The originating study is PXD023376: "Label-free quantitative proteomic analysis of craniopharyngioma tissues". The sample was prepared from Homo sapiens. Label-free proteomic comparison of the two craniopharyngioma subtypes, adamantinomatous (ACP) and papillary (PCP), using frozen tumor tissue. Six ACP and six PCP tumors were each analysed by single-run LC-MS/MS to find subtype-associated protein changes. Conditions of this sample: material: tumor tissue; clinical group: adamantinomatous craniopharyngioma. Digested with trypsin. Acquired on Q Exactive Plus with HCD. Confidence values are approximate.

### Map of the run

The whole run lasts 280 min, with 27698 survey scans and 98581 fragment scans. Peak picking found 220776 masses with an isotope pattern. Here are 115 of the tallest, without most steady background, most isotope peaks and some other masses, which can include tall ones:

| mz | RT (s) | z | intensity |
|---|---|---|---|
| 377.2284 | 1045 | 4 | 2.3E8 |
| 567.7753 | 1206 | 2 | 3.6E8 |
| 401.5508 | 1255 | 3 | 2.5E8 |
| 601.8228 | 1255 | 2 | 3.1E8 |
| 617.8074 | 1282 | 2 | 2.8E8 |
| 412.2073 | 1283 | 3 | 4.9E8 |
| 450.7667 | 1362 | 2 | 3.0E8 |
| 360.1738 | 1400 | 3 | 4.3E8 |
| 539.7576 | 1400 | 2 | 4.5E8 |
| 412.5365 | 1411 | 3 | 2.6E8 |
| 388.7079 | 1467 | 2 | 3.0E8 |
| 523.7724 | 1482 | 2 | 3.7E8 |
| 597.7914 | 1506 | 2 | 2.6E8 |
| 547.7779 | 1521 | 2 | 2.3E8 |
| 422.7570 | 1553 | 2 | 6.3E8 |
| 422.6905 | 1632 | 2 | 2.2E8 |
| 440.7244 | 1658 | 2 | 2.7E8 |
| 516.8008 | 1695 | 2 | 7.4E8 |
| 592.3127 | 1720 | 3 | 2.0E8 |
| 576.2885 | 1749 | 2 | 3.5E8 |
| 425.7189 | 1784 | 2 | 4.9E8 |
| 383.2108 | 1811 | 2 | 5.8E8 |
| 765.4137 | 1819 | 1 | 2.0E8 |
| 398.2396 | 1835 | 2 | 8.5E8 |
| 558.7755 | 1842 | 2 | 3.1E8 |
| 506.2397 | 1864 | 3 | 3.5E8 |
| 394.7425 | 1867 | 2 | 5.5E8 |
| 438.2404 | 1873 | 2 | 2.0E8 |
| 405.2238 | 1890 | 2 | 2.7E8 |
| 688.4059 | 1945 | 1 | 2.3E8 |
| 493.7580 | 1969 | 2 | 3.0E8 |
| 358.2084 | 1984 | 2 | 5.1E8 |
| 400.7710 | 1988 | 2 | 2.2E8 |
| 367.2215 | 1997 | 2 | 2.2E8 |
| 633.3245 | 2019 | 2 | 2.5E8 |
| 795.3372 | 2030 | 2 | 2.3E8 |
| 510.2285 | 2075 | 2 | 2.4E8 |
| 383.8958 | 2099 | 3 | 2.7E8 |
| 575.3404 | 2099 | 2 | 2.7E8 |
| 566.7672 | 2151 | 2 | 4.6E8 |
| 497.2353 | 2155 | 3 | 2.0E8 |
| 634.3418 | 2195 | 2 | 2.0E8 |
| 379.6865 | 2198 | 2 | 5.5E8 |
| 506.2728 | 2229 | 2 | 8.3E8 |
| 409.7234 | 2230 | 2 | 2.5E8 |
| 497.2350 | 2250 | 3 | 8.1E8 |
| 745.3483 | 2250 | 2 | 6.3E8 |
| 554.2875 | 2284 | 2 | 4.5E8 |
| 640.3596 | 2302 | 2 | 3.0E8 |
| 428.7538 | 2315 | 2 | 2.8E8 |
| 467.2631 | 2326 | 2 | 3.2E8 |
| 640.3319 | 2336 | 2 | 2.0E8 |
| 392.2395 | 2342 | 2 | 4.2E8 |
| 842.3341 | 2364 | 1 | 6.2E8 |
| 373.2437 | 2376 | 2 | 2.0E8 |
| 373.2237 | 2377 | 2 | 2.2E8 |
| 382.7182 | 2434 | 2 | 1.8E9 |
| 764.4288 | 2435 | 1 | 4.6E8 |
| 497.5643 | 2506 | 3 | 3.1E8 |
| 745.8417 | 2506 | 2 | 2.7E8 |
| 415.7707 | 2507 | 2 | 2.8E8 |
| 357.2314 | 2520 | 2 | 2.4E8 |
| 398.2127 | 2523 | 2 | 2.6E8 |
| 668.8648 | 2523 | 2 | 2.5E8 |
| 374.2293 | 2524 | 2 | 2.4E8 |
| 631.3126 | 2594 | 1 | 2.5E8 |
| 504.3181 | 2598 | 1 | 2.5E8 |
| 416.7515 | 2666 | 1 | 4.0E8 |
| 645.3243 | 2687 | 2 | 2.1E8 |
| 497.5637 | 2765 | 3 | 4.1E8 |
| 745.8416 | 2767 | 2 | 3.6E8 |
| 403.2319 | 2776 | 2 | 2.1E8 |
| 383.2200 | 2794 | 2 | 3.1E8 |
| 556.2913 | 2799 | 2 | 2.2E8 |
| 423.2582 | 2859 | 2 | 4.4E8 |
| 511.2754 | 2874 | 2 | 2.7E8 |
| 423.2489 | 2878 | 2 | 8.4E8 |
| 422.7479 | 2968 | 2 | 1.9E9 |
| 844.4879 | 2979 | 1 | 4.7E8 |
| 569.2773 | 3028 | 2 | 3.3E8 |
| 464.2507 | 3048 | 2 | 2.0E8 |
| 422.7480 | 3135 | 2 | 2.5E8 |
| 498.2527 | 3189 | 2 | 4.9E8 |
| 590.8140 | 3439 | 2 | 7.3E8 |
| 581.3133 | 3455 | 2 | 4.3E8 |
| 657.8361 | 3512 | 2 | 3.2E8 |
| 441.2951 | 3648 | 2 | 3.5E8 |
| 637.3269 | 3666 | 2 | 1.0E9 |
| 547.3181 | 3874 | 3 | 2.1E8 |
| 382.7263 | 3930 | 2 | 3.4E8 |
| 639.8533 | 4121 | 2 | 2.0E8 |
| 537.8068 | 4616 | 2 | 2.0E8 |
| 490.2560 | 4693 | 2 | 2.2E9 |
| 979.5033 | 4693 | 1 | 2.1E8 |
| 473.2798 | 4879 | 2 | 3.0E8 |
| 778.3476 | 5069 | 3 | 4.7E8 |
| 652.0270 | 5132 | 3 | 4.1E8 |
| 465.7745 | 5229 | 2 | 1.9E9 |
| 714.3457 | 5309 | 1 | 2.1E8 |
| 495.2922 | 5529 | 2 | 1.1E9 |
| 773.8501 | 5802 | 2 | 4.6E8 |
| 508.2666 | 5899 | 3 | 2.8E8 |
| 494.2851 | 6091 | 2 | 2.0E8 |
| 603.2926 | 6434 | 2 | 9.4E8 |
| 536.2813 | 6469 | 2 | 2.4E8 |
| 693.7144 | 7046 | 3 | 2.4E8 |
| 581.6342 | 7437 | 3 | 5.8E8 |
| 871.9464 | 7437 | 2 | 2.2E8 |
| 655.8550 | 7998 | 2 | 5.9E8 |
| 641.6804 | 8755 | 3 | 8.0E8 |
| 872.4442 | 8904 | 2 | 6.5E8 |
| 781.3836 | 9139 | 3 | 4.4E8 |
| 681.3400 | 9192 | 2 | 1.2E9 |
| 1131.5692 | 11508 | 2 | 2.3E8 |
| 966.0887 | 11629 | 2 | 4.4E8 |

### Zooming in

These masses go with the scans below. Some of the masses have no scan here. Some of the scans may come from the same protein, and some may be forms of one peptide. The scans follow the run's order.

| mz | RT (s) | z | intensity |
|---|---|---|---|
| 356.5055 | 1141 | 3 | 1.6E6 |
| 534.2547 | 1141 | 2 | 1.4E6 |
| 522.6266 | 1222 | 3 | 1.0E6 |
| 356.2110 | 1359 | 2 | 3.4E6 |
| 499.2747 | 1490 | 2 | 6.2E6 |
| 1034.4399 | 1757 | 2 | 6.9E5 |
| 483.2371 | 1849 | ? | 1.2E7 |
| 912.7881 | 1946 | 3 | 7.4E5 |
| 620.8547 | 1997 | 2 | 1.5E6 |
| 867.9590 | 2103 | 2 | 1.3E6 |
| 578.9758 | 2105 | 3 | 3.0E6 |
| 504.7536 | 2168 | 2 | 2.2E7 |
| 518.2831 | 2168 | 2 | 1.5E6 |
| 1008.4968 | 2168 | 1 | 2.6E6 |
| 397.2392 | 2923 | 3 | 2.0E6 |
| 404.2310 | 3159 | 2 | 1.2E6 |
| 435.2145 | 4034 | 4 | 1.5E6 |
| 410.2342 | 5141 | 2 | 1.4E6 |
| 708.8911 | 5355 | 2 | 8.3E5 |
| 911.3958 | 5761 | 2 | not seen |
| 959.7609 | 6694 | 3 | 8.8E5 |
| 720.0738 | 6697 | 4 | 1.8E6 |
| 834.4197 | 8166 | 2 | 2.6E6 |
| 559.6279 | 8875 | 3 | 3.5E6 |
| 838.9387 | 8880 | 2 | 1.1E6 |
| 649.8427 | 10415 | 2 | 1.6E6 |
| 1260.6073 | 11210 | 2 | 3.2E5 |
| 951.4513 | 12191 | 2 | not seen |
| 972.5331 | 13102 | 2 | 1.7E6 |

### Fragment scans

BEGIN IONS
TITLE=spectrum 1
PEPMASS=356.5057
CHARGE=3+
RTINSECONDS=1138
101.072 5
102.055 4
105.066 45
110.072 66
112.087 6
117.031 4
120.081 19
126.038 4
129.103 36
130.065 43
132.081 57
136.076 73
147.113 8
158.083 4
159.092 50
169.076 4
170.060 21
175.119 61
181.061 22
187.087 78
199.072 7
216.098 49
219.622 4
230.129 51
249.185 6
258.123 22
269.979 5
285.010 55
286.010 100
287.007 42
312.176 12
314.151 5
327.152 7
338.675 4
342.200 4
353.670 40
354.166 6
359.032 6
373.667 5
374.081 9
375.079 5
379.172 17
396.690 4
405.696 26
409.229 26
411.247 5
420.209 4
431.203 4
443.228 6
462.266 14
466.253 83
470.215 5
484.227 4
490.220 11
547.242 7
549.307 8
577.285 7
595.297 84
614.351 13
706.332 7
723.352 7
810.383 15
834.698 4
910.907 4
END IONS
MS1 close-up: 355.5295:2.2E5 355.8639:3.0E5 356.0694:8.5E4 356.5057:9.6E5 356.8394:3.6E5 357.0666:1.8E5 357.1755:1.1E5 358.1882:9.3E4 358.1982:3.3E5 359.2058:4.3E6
Ion assignments:
595.297 y(5)+
466.253 y(4)+
110.072 Imm-H
175.119 y(1)+
230.129 a(2)+
159.092 Imm-W
216.098 internal-SQ
353.670 y(6)-NH3++
405.696 y(7)++
409.229 y(3)+
258.123 b(2)+
810.383 y(7)+
312.176 y(2)+
490.220 y(8)-NH3++
723.352 y(6)+
706.332 y(6)-NH3+
577.285 y(5)-H2O+
112.087 Imm-R-NH3
101.072 Imm-Q
396.690 y(7)-H2O++
102.055 Imm-E
Peptide: AWSQEGPHR
Confidence: 0.99
Source protein: Laminin subunit alpha-5 (LAMA5, O15230)

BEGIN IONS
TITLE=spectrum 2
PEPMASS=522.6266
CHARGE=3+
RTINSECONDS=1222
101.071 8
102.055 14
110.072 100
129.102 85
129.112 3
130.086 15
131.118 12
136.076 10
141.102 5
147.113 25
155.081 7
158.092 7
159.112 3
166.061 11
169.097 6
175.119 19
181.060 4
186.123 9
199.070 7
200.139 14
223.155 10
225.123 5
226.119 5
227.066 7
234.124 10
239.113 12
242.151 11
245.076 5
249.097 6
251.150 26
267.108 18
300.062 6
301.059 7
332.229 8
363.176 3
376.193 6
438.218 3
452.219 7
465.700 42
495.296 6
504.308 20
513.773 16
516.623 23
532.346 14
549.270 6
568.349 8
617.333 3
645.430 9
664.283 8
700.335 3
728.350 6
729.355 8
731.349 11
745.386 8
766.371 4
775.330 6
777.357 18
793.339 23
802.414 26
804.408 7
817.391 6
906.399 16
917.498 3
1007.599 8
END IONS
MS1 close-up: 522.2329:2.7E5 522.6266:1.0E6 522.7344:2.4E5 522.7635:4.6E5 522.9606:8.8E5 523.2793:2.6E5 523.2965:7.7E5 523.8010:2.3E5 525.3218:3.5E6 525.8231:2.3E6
Ion assignments:
110.072 Imm-H
129.102 y(1)-H2O+
147.113 y(1)+
516.623 p-H2O+++
504.308 y(9)++
130.086 y(1)-NH3+
532.346 y(4)+
102.055 a(1)+
645.430 y(5)+
1007.599 y(9)+
332.229 y(2)+
568.349 y(10)++
452.219 b(9)-H2O++
227.066 b(2)-H2O+
495.296 y(9)-H2O++
245.076 b(2)+
226.119 internal-PGA
766.371 b(8)-H2O+
363.176 internal-PGAH
Peptide: EDSVKPGAHLTVK(+57.02)K
Confidence: 0.90
Source protein: Heterogeneous nuclear ribonucleoprotein A3 (HNRNPA3, P51991)

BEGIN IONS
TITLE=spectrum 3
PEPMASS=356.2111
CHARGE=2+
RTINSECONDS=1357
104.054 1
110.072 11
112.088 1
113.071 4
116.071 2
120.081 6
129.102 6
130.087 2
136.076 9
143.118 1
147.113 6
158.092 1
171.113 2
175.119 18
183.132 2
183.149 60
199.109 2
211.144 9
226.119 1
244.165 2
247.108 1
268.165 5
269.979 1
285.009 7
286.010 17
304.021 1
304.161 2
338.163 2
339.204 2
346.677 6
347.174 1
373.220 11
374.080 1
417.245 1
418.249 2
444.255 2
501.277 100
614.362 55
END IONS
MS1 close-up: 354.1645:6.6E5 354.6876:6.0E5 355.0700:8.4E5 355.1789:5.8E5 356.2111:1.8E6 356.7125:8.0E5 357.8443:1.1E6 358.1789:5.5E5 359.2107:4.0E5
Ion assignments:
501.277 y(5)+
183.149 a(2)+
614.362 y(6)+
175.119 y(1)+
373.220 y(3)+
211.144 b(2)+
268.165 b(3)+
199.109 internal-PT
444.255 y(4)+
418.249 b(5)-H2O+
171.113 internal-LG
339.204 b(4)+
158.092 y(1)-NH3+
143.118 internal-LG-CO
226.119 internal-GAP
112.088 Imm-R-NH3
Peptide: PLGAPTR
Confidence: 0.98
Source protein: Laminin subunit alpha-5 (LAMA5, O15230)

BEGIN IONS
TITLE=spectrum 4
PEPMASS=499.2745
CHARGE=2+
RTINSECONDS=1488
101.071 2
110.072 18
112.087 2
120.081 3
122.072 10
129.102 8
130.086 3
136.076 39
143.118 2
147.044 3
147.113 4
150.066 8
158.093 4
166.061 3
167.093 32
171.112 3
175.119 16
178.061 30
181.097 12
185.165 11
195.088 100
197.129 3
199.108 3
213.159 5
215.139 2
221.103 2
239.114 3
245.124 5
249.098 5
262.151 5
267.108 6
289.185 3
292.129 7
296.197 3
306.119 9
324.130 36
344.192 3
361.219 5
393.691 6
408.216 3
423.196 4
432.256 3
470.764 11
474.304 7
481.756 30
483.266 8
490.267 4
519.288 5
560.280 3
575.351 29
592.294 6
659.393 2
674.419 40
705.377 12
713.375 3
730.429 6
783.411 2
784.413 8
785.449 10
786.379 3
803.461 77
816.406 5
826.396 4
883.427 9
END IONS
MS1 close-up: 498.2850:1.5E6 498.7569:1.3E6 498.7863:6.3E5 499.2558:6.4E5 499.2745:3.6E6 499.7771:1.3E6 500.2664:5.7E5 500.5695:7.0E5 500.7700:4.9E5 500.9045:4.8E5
Ion assignments:
195.088 b(2)+
803.461 y(7)+
674.419 y(6)+
324.130 b(3)+
167.093 a(2)+
575.351 y(5)+
110.072 Imm-H
175.119 y(1)+
185.165 internal-LV-CO
470.764 y(8)++
785.449 y(7)-H2O+
306.119 b(3)-H2O+
474.304 y(4)+
267.108 internal-HE
245.124 y(2)-NH3+
262.151 y(2)+
361.219 y(3)+
213.159 internal-LV
249.098 internal-HE-H2O
423.196 b(4)+
158.093 y(1)-NH3+
490.267 p-H2O++
197.129 internal-TL-H2O
239.114 internal-HE-CO
344.192 y(3)-NH3+
112.087 Imm-R-NH3
215.139 internal-TL
Peptide: GHEVTLVSR
Confidence: 0.99
Source protein: Epimerase family protein SDR39U1 (SDR39U1, Q9NRG7)

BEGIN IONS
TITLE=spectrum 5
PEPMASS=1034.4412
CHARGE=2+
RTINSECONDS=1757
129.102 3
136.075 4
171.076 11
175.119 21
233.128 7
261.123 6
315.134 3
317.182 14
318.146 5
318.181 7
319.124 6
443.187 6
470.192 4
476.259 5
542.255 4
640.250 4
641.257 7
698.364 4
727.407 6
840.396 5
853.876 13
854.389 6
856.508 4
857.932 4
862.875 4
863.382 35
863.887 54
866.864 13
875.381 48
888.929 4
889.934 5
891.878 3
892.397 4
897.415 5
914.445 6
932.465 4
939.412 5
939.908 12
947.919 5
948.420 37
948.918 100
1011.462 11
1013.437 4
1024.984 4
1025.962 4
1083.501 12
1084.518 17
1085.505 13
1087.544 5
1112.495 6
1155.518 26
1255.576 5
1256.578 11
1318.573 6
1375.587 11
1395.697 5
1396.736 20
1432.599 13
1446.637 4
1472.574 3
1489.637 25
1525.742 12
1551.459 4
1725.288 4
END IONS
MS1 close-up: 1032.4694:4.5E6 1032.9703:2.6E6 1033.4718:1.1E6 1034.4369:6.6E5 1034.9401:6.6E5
Ion assignments:
875.381 y(19)++
1155.518 y(13)+
1489.637 y(17)+
175.119 y(1)+
866.864 y(19)-NH3++
1432.599 y(16)+
1375.587 y(15)+
1011.462 y(11)+
1318.573 y(14)+
319.124 b(4)+
840.396 y(8)+
318.146 internal-PYG
476.259 y(4)+
897.415 y(9)+
136.075 Imm-Y
Peptide: SSGSPYGGGYGSGGGSGGYGSR(+0.98)R
Confidence: 0.90
Source protein: Heterogeneous nuclear ribonucleoprotein A3 (HNRNPA3, P51991)

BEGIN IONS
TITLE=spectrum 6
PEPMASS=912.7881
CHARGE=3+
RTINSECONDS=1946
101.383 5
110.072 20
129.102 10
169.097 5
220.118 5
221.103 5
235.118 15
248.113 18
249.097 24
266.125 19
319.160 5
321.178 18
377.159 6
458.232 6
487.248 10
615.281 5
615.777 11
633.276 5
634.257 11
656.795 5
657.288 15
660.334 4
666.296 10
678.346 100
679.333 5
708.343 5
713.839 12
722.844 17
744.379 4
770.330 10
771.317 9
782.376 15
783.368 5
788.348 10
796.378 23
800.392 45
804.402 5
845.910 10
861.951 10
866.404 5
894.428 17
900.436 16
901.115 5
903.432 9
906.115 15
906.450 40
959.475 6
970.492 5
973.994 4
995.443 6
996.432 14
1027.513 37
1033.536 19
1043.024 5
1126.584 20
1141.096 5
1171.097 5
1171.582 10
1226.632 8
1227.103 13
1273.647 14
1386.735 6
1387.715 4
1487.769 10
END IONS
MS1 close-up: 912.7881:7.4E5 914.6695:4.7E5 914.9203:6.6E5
Ion assignments:
800.392 y(8)+
906.450 p-NH3+++
1027.513 y(11)+
249.097 b(2)-NH3+
796.378 b(14)-NH3++
1126.584 y(12)+
110.072 Imm-H
1033.536 y(20)-H2O++
266.125 b(2)+
321.178 y(3)+
248.113 b(2)-H2O+
722.844 b(13)-NH3++
906.115 p-H2O+++
782.376 y(8)-H2O+
235.118 internal-HP
1273.647 y(13)+
996.432 b(9)-NH3+
615.777 b(11)-NH3++
634.257 b(6)-NH3+
788.348 b(7)+
666.296 b(12)-NH3++
129.102 y(1)-H2O+
845.910 b(15)-NH3++
1487.769 y(15)+
770.330 b(7)-H2O+
771.317 b(7)-NH3+
1386.735 y(14)+
959.475 b(18)-NH3++
377.159 b(3)-NH3+
458.232 y(4)+
995.443 b(9)-H2O+
615.281 y(6)-NH3+
169.097 internal-PA
633.276 b(6)-H2O+
804.402 y(16)-NH3++
783.368 y(8)-NH3+
1171.097 y(23)++
970.492 y(10)+
1043.024 b(20)-H2O++
973.994 y(19)++
Peptide: QHQGAEHPQPHTLFVGGLPASSHSSK picked at isotope +2
Confidence: 0.90
Source protein: Laminin subunit alpha-5 (LAMA5, O15230)

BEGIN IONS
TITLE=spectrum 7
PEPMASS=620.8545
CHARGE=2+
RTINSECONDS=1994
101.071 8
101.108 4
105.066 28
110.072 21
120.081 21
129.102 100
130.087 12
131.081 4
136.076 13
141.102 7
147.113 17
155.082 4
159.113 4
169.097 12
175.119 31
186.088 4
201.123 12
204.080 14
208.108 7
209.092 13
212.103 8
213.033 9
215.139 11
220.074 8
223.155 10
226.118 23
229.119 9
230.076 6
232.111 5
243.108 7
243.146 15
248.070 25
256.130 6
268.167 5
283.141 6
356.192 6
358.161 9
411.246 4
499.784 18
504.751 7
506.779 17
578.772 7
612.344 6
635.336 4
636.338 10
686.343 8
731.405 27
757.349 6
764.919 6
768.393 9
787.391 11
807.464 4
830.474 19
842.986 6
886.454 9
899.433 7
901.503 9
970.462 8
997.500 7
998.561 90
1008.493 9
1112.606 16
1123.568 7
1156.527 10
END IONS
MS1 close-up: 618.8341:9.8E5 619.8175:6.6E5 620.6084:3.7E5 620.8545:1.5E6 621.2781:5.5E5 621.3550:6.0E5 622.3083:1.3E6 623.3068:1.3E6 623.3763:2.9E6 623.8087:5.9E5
Ion assignments:
998.561 y(9)+
175.119 y(1)+
731.405 y(6)+
226.118 b(2)-NH3+
830.474 y(7)+
499.784 y(9)++
1112.606 y(10)+
243.146 b(2)+
901.503 y(8)+
101.071 Imm-Q
283.141 internal-NPA
612.344 p-NH3++
268.167 internal-PAV
101.108 a(1)+
Peptide: KNPAVTQLVDR
Confidence: 0.99
Source protein: Carboxypeptidase D (CPD, O75976)

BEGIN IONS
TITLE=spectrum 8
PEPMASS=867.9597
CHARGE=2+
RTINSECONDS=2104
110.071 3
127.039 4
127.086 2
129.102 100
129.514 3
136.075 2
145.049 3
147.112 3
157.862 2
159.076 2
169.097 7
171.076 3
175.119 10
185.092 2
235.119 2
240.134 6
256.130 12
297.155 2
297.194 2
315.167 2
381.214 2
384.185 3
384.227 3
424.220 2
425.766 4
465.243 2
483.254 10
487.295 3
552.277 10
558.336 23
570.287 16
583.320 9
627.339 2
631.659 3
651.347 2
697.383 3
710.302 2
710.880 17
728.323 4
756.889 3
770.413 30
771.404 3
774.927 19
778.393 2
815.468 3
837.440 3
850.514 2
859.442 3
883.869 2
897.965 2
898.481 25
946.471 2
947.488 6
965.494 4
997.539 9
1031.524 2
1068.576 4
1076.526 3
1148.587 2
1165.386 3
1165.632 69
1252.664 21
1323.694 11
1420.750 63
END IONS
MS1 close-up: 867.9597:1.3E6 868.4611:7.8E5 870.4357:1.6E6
Ion assignments:
1165.632 y(11)+
1420.750 y(14)+
770.413 y(7)+
898.481 y(8)+
558.336 y(5)+
1252.664 y(12)+
774.927 y(15)++
710.880 y(14)++
570.287 b(6)+
256.130 internal-PAS
1323.694 y(13)+
175.119 y(1)+
552.277 b(6)-H2O+
483.254 b(5)+
583.320 y(11)++
997.539 y(9)+
169.097 internal-PA
947.488 b(10)-H2O+
1068.576 y(10)+
965.494 b(10)+
859.442 p-NH3++
837.440 b(9)+
487.295 y(4)+
315.167 b(3)+
424.220 internal-PASPA
297.194 internal-KPA
297.155 b(3)-H2O+
159.076 a(2)+
465.243 b(5)-H2O+
185.092 internal-SP
Peptide: GEKPASPAVQPDAALQR
Confidence: 0.99
Source protein: Receptor-type tyrosine-protein phosphatase-like N (PTPRN, Q16849)

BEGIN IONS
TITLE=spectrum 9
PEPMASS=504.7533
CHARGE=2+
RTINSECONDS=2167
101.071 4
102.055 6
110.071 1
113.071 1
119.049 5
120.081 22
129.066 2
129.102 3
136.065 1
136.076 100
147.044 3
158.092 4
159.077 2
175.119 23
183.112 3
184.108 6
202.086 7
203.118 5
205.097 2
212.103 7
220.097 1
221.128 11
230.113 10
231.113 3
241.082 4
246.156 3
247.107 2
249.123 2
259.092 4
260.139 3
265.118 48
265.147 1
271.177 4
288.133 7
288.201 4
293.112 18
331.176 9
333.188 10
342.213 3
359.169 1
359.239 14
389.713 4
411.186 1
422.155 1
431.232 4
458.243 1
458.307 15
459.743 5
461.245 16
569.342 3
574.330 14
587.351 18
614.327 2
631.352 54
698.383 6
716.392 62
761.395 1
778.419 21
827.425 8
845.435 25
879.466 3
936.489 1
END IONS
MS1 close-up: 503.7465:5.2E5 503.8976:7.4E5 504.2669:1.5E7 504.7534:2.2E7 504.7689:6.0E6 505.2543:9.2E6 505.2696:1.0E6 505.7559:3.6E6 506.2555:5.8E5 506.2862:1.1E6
Ion assignments:
136.076 Imm-Y
716.392 y(6)+
265.118 a(2)+
845.435 y(7)+
175.119 y(1)+
293.112 b(2)+
587.351 y(5)+
458.307 y(4)+
359.239 y(3)+
827.425 y(7)-H2O+
102.055 Imm-E
698.383 y(6)-H2O+
288.201 y(2)+
241.082 internal-EE-H2O
158.092 y(1)-NH3+
271.177 y(2)-NH3+
259.092 internal-EE
342.213 y(3)-NH3+
569.342 y(5)-H2O+
422.155 b(3)+
Peptide: YEEEVALR
Confidence: 0.99
Source protein: Keratin, type II cuticular Hb3 (KRT83, P78385) (or a close relative)
Further peaks fit a co-eluting peptide: AGTFGLQSAR (2+, m/z 504.27): b(2)+ 129.066, b(3)+ 230.113, y(2)+ 246.156, y(3)+ 333.188, y(4)+ 461.245, y(5)+ 574.330, y(6)+ 631.352, y(7)+ 778.419, y(8)+ 879.466, y(9)+ 936.489

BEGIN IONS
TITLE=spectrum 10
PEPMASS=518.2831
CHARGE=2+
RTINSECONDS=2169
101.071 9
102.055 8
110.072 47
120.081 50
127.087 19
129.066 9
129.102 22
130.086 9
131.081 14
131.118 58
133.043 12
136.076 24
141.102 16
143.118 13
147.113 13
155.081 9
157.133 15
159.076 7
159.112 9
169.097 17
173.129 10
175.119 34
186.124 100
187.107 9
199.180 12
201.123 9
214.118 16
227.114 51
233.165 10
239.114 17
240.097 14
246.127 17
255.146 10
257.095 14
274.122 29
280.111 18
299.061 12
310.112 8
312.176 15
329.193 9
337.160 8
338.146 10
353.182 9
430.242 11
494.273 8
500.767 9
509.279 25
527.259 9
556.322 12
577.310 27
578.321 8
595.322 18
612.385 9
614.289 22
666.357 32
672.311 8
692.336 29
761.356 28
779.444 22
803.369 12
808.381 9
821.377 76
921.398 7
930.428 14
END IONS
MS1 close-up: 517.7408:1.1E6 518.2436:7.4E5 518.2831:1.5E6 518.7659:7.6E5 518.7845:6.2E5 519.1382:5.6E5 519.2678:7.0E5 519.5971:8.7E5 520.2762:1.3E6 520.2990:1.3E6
Ion assignments:
120.081 Imm-F
175.119 y(1)+
666.357 y(6)+
577.310 y(5)-H2O+
509.279 p-H2O++
779.444 y(7)+
595.322 y(5)+
239.114 b(2)-H2O+
240.097 b(2)-NH3+
353.182 b(3)-NH3+
101.071 a(1)+
494.273 y(4)+
Peptide: QQIATTFAR
Confidence: 0.99
Source protein: Mitofusin-1 (MFN1, Q8IWA4)

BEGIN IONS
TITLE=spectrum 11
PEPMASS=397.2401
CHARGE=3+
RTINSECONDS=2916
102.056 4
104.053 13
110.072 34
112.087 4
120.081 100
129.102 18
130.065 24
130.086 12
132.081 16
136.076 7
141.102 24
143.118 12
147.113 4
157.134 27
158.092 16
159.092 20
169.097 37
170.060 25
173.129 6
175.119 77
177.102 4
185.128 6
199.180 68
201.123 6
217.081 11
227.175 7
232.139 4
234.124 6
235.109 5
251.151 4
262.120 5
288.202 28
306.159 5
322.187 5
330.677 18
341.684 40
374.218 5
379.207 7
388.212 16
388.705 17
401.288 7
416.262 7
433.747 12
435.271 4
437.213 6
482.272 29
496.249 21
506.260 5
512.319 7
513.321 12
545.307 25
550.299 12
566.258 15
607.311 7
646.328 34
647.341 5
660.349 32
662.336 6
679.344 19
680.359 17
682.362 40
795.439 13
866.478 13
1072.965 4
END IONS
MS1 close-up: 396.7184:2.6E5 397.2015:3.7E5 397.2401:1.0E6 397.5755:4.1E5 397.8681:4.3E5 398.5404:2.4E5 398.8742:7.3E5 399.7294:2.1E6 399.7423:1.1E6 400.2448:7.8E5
Ion assignments:
175.119 y(1)+
199.180 a(2)+
341.684 y(5)++
682.362 y(5)+
110.072 Imm-H
482.272 y(8)++
288.202 y(2)+
545.307 y(4)+
158.092 y(1)-NH3+
795.439 y(6)+
866.478 y(7)+
433.747 y(7)++
416.262 y(3)+
227.175 b(2)+
322.187 internal-AIH
112.087 Imm-R-NH3
102.056 Imm-E
Peptide: LLPAIHEQLR
Confidence: 0.99
Source protein: Laminin subunit alpha-5 (LAMA5, O15230)

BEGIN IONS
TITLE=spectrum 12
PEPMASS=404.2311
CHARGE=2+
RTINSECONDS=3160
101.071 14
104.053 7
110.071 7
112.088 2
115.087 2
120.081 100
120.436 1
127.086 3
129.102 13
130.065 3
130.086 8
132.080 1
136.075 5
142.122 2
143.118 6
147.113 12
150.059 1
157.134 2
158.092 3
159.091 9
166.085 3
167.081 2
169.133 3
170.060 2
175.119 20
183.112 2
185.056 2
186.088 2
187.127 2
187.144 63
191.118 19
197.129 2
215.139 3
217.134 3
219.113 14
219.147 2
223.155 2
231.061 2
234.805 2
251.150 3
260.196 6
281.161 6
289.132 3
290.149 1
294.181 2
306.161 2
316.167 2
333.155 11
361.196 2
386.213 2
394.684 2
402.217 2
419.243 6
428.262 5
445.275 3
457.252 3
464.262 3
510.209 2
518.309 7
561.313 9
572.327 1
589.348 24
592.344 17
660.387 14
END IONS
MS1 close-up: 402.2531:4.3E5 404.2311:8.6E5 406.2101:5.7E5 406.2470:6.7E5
Ion assignments:
120.081 Imm-F
589.348 y(5)+
175.119 y(1)+
191.118 a(2)+
660.387 y(6)+
219.113 b(2)+
518.309 y(4)+
104.053 Imm-M
419.243 y(3)+
158.092 y(1)-NH3+
289.132 y(2)-NH3+
402.217 y(3)-NH3+
112.088 Imm-R-NH3
306.161 y(2)+
572.327 y(5)-NH3+
290.149 b(3)+
Peptide: FAAVIMR
Confidence: 0.99
Source protein: TATA-box-binding protein (TBP, P20226) (or a close relative)

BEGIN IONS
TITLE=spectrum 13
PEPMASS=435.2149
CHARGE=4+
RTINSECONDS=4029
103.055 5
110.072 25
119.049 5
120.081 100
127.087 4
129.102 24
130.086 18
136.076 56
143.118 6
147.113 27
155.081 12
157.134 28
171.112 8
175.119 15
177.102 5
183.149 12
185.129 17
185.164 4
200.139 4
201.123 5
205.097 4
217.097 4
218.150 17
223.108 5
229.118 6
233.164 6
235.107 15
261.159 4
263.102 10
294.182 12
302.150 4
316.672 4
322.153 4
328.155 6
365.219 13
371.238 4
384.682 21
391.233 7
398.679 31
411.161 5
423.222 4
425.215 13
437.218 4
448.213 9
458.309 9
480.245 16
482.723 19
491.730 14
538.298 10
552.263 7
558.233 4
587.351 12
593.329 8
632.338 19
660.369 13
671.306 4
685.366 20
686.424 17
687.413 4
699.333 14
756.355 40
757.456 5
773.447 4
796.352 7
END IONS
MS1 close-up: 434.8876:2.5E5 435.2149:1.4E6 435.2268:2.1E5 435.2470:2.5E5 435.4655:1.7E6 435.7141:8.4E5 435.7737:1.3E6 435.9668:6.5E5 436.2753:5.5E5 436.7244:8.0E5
Ion assignments:
120.081 Imm-F
136.076 Imm-Y
398.679 b(7)++
147.113 y(1)+
110.072 Imm-H
129.102 y(1)-H2O+
482.723 b(9)-H2O++
130.086 y(1)-NH3+
218.150 y(2)+
480.245 y(4)+
235.107 internal-DF-CO
491.730 b(9)++
365.219 y(3)+
425.215 y(11)+++
155.081 b(2)+
263.102 internal-DF
448.213 b(8)++
593.329 y(5)+
796.352 b(7)+
229.118 internal-LD
328.155 b(9)+++
177.102 internal-GF-CO
201.123 y(2)-NH3+
205.097 internal-GF
302.150 b(3)+
200.139 y(2)-H2O+
127.087 a(2)+
Peptide: PGFYHGHVSYLDFAK
Confidence: 0.99
Source protein: Heparan sulfate 2-O-sulfotransferase 1 (HS2ST1, Q7LGA3)

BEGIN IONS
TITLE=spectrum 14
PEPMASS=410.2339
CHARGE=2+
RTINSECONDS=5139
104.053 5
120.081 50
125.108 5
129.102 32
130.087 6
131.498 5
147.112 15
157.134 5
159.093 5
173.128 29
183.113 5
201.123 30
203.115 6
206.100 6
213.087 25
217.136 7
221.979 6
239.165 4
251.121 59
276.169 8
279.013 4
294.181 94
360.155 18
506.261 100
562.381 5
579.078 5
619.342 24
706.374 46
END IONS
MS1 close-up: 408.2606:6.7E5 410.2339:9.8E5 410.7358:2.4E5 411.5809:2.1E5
Ion assignments:
506.261 y(4)+
294.181 y(2)+
120.081 Imm-F
706.374 y(6)+
129.102 y(1)-H2O+
201.123 b(2)+
173.128 a(2)+
213.087 internal-PD
619.342 y(5)+
360.155 internal-PDF
147.112 y(1)+
276.169 y(2)-H2O+
130.087 y(1)-NH3+
183.113 b(2)-H2O+
Peptide: LSLPDFK
Confidence: 0.99
Source protein: Apolipoprotein B-100 (APOB, P04114)

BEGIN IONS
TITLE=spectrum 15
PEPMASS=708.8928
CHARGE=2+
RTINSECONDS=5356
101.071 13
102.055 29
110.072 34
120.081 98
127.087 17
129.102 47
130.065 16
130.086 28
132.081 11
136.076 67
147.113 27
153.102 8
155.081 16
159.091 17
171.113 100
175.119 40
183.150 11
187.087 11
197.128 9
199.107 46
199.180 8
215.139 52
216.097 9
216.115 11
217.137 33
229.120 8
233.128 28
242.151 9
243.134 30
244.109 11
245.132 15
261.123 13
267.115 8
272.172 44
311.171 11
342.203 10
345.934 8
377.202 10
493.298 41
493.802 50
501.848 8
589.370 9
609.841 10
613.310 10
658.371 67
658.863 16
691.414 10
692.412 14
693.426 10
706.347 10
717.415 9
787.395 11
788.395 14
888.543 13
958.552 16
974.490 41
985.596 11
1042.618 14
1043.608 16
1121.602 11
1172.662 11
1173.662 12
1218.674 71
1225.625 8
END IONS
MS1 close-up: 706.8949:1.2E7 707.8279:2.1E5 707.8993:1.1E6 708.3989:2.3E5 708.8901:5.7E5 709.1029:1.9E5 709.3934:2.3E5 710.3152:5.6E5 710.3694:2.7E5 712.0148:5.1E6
Ion assignments:
171.113 a(2)+
1218.674 y(10)+
658.371 y(11)++
136.076 Imm-Y
129.102 y(1)-H2O+
199.107 b(2)+
102.055 Imm-E
130.086 y(1)-NH3+
147.113 y(1)+
958.552 y(8)+
101.071 Imm-Q
1121.602 y(9)+
377.202 y(3)+
609.841 y(10)++
717.415 y(6)+
Peptide: TPPYLQLQVTEK
Confidence: 0.99
Source protein: Laminin subunit alpha-5 (LAMA5, O15230)

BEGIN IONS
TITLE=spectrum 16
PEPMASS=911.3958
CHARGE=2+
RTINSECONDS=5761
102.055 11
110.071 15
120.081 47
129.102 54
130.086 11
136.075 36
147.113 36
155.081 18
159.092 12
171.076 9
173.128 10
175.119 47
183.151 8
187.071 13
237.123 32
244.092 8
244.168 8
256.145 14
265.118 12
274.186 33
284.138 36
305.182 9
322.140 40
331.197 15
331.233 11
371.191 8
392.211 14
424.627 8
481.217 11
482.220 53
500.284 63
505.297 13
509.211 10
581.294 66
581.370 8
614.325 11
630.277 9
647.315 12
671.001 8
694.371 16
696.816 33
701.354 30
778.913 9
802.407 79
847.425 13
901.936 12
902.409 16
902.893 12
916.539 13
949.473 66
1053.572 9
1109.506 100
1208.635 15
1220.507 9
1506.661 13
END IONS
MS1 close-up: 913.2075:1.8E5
Ion assignments:
1109.506 y(9)+
802.407 y(7)+
949.473 y(8)+
500.284 y(4)+
120.081 Imm-F
175.119 y(1)+
284.138 internal-PW
696.816 y(11)++
274.186 y(2)+
701.354 y(6)+
155.081 internal-GP
256.145 internal-PW-CO
187.071 b(2)+
1506.661 y(13)+
159.092 Imm-W
902.893 p-NH3++
102.055 Imm-E
614.325 y(5)+
244.092 internal-EGG
Peptide: GEEGGPWC(+57.02)FTSNPEVR
Confidence: 0.99
Source protein: Hepatocyte growth factor (HGF, P14210)

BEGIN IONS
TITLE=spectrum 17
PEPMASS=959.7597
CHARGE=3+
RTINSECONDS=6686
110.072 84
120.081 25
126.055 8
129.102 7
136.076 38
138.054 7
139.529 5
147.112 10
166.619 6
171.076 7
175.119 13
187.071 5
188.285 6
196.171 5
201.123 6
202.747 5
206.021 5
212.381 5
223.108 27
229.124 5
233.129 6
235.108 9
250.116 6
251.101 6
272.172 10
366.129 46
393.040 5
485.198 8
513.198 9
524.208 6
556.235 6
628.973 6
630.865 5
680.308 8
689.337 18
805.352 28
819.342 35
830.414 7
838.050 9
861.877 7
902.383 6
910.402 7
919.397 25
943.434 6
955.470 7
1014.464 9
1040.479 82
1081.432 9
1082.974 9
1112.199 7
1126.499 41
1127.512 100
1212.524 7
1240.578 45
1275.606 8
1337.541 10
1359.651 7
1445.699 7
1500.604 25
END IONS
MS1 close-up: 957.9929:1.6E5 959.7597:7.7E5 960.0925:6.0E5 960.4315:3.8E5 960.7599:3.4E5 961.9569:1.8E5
Ion assignments:
1127.512 y(10)+
110.072 Imm-H
1040.479 y(9)+
366.129 b(3)+
1240.578 y(11)+
1126.499 y(20)++
136.076 Imm-Y
819.342 b(14)++
223.108 a(2)+
120.081 Imm-F
919.397 b(16)++
1500.604 b(13)+
689.337 y(12)++
175.119 y(1)+
1337.541 b(12)+
513.198 b(4)+
1014.464 y(18)++
1082.974 y(19)++
1081.432 b(9)+
838.050 y(22)+++
485.198 a(4)+
1359.651 y(12)-H2O+
910.402 b(16)-H2O++
201.123 internal-IS
943.434 y(8)+
251.101 b(2)+
Peptide: SYDFISHC(+57.02)AAQGYHISPSSSSLFC(+57.02)R
Confidence: 0.99
Source protein: Laminin subunit alpha-5 (LAMA5, O15230)

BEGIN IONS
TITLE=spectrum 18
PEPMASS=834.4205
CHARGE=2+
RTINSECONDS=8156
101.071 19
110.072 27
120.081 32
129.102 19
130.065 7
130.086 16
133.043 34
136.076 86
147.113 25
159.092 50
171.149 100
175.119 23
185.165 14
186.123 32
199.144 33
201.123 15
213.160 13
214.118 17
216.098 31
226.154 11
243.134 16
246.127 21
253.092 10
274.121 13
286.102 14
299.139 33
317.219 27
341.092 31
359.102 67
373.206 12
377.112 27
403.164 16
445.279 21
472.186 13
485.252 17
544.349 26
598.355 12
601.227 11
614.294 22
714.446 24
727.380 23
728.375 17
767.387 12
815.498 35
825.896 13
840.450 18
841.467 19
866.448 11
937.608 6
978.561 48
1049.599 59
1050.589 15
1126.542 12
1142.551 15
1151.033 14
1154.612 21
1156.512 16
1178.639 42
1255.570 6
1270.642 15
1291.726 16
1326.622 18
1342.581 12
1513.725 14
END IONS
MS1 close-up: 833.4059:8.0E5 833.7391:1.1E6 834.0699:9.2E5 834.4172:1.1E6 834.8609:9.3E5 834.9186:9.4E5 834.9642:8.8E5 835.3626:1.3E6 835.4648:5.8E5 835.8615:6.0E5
Ion assignments:
136.076 Imm-Y
359.102 b(3)-H2O+
1049.599 y(10)+
978.561 y(9)+
1178.639 y(11)+
815.498 y(8)+
133.043 Imm-C(cam)
377.112 b(3)+
317.219 y(3)+
544.349 y(5)+
147.113 y(1)+
714.446 y(7)+
445.279 y(4)+
101.071 Imm-Q
129.102 y(1)-H2O+
130.086 y(1)-NH3+
1291.726 y(12)+
403.164 internal-C(+57.02)LE
472.186 b(4)-H2O+
601.227 b(5)-H2O+
Peptide: ESC(+57.02)LEAYTGIVQGLK
Confidence: 0.99
Source protein: Importin subunit beta-1 (KPNB1, Q14974)

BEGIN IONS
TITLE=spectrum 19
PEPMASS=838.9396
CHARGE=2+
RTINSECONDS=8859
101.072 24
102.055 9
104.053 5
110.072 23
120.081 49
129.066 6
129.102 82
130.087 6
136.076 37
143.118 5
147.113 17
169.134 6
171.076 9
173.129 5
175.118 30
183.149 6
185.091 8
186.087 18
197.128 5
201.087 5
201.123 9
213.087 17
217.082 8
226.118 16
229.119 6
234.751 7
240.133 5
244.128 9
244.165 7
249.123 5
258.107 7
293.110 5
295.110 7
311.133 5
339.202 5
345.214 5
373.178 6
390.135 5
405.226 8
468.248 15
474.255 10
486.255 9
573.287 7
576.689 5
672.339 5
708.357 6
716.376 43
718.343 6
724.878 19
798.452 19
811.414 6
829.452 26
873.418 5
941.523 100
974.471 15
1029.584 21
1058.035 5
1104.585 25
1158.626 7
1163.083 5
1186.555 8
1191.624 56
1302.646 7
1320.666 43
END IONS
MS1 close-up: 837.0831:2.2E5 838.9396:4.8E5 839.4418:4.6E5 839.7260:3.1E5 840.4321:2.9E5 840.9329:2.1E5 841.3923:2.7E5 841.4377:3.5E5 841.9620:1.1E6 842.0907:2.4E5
Ion assignments:
941.523 y(7)+
1191.624 y(9)+
120.081 Imm-F
716.376 y(11)-NH3++
1320.666 y(10)+
136.076 Imm-Y
175.118 y(1)+
1104.585 y(8)+
724.878 y(11)++
468.248 b(4)-H2O+
486.255 b(4)+
201.123 a(2)+
244.128 internal-DK
102.055 Imm-E
217.082 internal-ES
1302.646 y(10)-H2O+
573.287 b(5)+
229.119 b(2)+
169.134 internal-PV-CO
718.343 b(6)-H2O+
339.202 b(3)-H2O+
197.128 internal-PV
Peptide: LDKESYPVFYLFR
Confidence: 0.99
Source protein: Endoplasmic reticulum resident protein 29 (ERP29, P30040)

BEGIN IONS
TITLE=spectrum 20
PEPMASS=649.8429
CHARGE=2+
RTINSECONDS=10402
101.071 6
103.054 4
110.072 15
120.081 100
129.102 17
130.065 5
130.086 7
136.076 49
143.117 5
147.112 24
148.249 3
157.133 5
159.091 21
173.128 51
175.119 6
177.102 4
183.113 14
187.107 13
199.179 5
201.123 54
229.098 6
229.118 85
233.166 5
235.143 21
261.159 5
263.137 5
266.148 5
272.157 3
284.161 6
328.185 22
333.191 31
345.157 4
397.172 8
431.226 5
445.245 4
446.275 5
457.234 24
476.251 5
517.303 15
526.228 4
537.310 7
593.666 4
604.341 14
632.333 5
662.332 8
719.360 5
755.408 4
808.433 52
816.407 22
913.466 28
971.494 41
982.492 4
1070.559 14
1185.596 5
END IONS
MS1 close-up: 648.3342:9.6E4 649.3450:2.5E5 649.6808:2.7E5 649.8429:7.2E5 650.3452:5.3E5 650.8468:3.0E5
Ion assignments:
120.081 Imm-F
229.118 b(2)+
201.123 a(2)+
808.433 y(7)+
136.076 Imm-Y
971.494 y(8)+
333.191 y(2)+
147.112 y(1)+
328.185 b(3)+
159.091 Imm-W
235.143 internal-VY-CO
129.102 y(1)-H2O+
604.341 y(5)+
1070.559 y(9)+
130.086 y(1)-NH3+
446.275 y(3)+
1185.596 y(10)+
263.137 internal-VY
Peptide: IDVYGFSALWK
Confidence: 0.99
Source protein: Peflin (PEF1, Q9UBV8)

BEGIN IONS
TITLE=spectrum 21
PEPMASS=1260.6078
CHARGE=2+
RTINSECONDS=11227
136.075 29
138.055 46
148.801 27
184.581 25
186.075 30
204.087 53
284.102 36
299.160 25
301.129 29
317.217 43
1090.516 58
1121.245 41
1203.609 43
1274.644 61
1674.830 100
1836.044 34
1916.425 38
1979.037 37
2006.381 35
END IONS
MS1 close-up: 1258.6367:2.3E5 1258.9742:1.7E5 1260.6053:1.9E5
Ion assignments: none
Peptide: unidentified

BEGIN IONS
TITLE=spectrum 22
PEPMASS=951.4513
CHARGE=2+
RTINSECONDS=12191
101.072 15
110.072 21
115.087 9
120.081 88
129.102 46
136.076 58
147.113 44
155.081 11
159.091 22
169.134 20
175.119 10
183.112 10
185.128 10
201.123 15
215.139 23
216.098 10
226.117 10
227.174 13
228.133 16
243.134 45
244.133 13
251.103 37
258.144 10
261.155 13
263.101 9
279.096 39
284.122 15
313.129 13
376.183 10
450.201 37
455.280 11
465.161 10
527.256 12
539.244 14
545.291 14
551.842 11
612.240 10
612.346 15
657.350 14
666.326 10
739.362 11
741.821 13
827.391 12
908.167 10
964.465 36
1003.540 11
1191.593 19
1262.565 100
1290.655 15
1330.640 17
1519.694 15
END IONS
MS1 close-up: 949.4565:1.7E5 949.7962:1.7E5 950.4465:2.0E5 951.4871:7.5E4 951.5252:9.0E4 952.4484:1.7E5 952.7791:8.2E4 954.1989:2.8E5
Ion assignments:
120.081 Imm-F
136.076 Imm-Y
129.102 y(1)-H2O+
147.113 y(1)+
279.096 b(2)+
450.201 y(4)+
251.103 a(2)+
964.465 y(9)+
1191.593 y(11)+
1290.655 y(12)+
244.133 y(2)-H2O+
465.161 b(4)+
612.240 b(5)+
Peptide: DYADFVNLSTNLVGMDK
Confidence: 0.90
Source protein: Conserved oligomeric Golgi complex subunit 2 (COG2, Q14746)

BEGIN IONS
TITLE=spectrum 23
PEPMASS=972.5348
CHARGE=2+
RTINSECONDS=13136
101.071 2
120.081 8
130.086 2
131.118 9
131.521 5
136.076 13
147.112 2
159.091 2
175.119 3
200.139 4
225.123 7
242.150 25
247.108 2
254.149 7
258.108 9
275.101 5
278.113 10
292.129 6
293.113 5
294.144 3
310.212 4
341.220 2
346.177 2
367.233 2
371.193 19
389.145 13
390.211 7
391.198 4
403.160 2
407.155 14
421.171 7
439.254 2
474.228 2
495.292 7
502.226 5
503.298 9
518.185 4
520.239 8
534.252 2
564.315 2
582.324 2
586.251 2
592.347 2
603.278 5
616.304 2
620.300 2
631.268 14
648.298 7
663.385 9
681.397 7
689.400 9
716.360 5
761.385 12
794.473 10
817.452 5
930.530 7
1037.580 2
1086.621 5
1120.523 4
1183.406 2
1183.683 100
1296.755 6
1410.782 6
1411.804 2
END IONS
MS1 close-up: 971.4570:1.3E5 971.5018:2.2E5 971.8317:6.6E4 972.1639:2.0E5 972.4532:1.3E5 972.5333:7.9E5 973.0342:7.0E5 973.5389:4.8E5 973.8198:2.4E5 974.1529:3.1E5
Ion assignments:
1183.683 y(11)+
242.150 b(2)+
371.193 b(3)+
407.155 internal-EYN
631.268 b(5)-NH3+
136.076 Imm-Y
389.145 internal-EYN-H2O
761.385 b(6)+
278.113 internal-YN
689.400 y(6)+
258.108 internal-QE
503.298 y(4)+
520.239 internal-EYNI
648.298 b(5)+
390.211 y(3)+
254.149 internal-PGV
421.171 internal-QEY
930.530 y(8)+
225.123 b(2)-NH3+
495.292 internal-PGVIQ
1296.755 y(12)+
293.113 internal-EY
817.452 y(7)+
275.101 internal-EY-H2O
1086.621 y(10)+
391.198 internal-YNI
534.252 b(4)+
582.324 internal-PGVIQS
147.112 y(1)+
592.347 y(11)++
101.071 Imm-Q
367.233 internal-IPGV
159.091 Imm-W
341.220 internal-VIQ
130.086 y(1)-NH3+
403.160 internal-QEY-H2O
620.300 a(5)+
Peptide: LQEYNIPGVIQSVIGWK
Confidence: 0.99
Source protein: Phosphatidate cytidylyltransferase 2 (CDS2, O95674)

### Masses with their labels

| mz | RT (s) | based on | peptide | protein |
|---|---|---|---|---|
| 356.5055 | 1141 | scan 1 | AWSQEGPHR | LAMA5 |
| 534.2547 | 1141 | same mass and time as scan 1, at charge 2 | AWSQEGPHR | LAMA5 |
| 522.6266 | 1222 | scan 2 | EDSVKPGAHLTVK(+57.02)K | HNRNPA3 |
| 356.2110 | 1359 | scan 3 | PLGAPTR | LAMA5 |
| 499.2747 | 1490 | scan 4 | GHEVTLVSR | SDR39U1 |
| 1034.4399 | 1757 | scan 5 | SSGSPYGGGYGSGGGSGGYGSR(+0.98)R | HNRNPA3 |
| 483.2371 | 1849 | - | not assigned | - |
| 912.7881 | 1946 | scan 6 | QHQGAEHPQPHTLFVGGLPASSHSSK picked at isotope +2 | LAMA5 |
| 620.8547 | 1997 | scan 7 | KNPAVTQLVDR | CPD |
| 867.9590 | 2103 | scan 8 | GEKPASPAVQPDAALQR | PTPRN |
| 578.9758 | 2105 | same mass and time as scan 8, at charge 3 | GEKPASPAVQPDAALQR | PTPRN |
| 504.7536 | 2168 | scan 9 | YEEEVALR | KRT83 (or a close relative) |
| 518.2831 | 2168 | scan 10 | QQIATTFAR | MFN1 |
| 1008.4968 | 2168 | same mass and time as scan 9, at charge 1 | YEEEVALR | KRT83 (or a close relative) |
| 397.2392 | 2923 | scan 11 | LLPAIHEQLR | LAMA5 |
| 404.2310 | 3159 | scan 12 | FAAVIMR | TBP (or a close relative) |
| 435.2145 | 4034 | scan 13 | PGFYHGHVSYLDFAK | HS2ST1 |
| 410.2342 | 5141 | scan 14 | LSLPDFK | APOB |
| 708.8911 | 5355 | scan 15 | TPPYLQLQVTEK | LAMA5 |
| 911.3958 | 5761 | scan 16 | GEEGGPWC(+57.02)FTSNPEVR | HGF |
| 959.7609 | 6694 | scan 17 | SYDFISHC(+57.02)AAQGYHISPSSSSLFC(+57.02)R | LAMA5 |
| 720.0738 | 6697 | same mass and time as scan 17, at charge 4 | SYDFISHC(+57.02)AAQGYHISPSSSSLFC(+57.02)R | LAMA5 |
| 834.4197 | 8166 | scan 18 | ESC(+57.02)LEAYTGIVQGLK | KPNB1 |
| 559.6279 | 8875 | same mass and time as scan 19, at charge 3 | LDKESYPVFYLFR | ERP29 |
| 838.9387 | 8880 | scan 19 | LDKESYPVFYLFR | ERP29 |
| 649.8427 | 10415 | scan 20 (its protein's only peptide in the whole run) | IDVYGFSALWK | PEF1 (rests on one peptide) |
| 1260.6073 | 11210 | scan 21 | not assigned | - |
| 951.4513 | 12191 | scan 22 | DYADFVNLSTNLVGMDK | COG2 |
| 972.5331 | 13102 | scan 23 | LQEYNIPGVIQSVIGWK | CDS2 |

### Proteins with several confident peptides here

- Scans 1, 3, 6, 11, 15 and 17: 6 peptides of Laminin subunit alpha-5 (LAMA5, O15230). These scans cover residues 1397-1421, 2184-2193, 3446-3480, 3500-3506 and 3566-3577 of its 3695 residues.
- Scans 2 and 5: 2 peptides of Heterogeneous nuclear ribonucleoprotein A3 (HNRNPA3, P51991). These scans cover residues 114-127 and 355-377 of its 378 residues.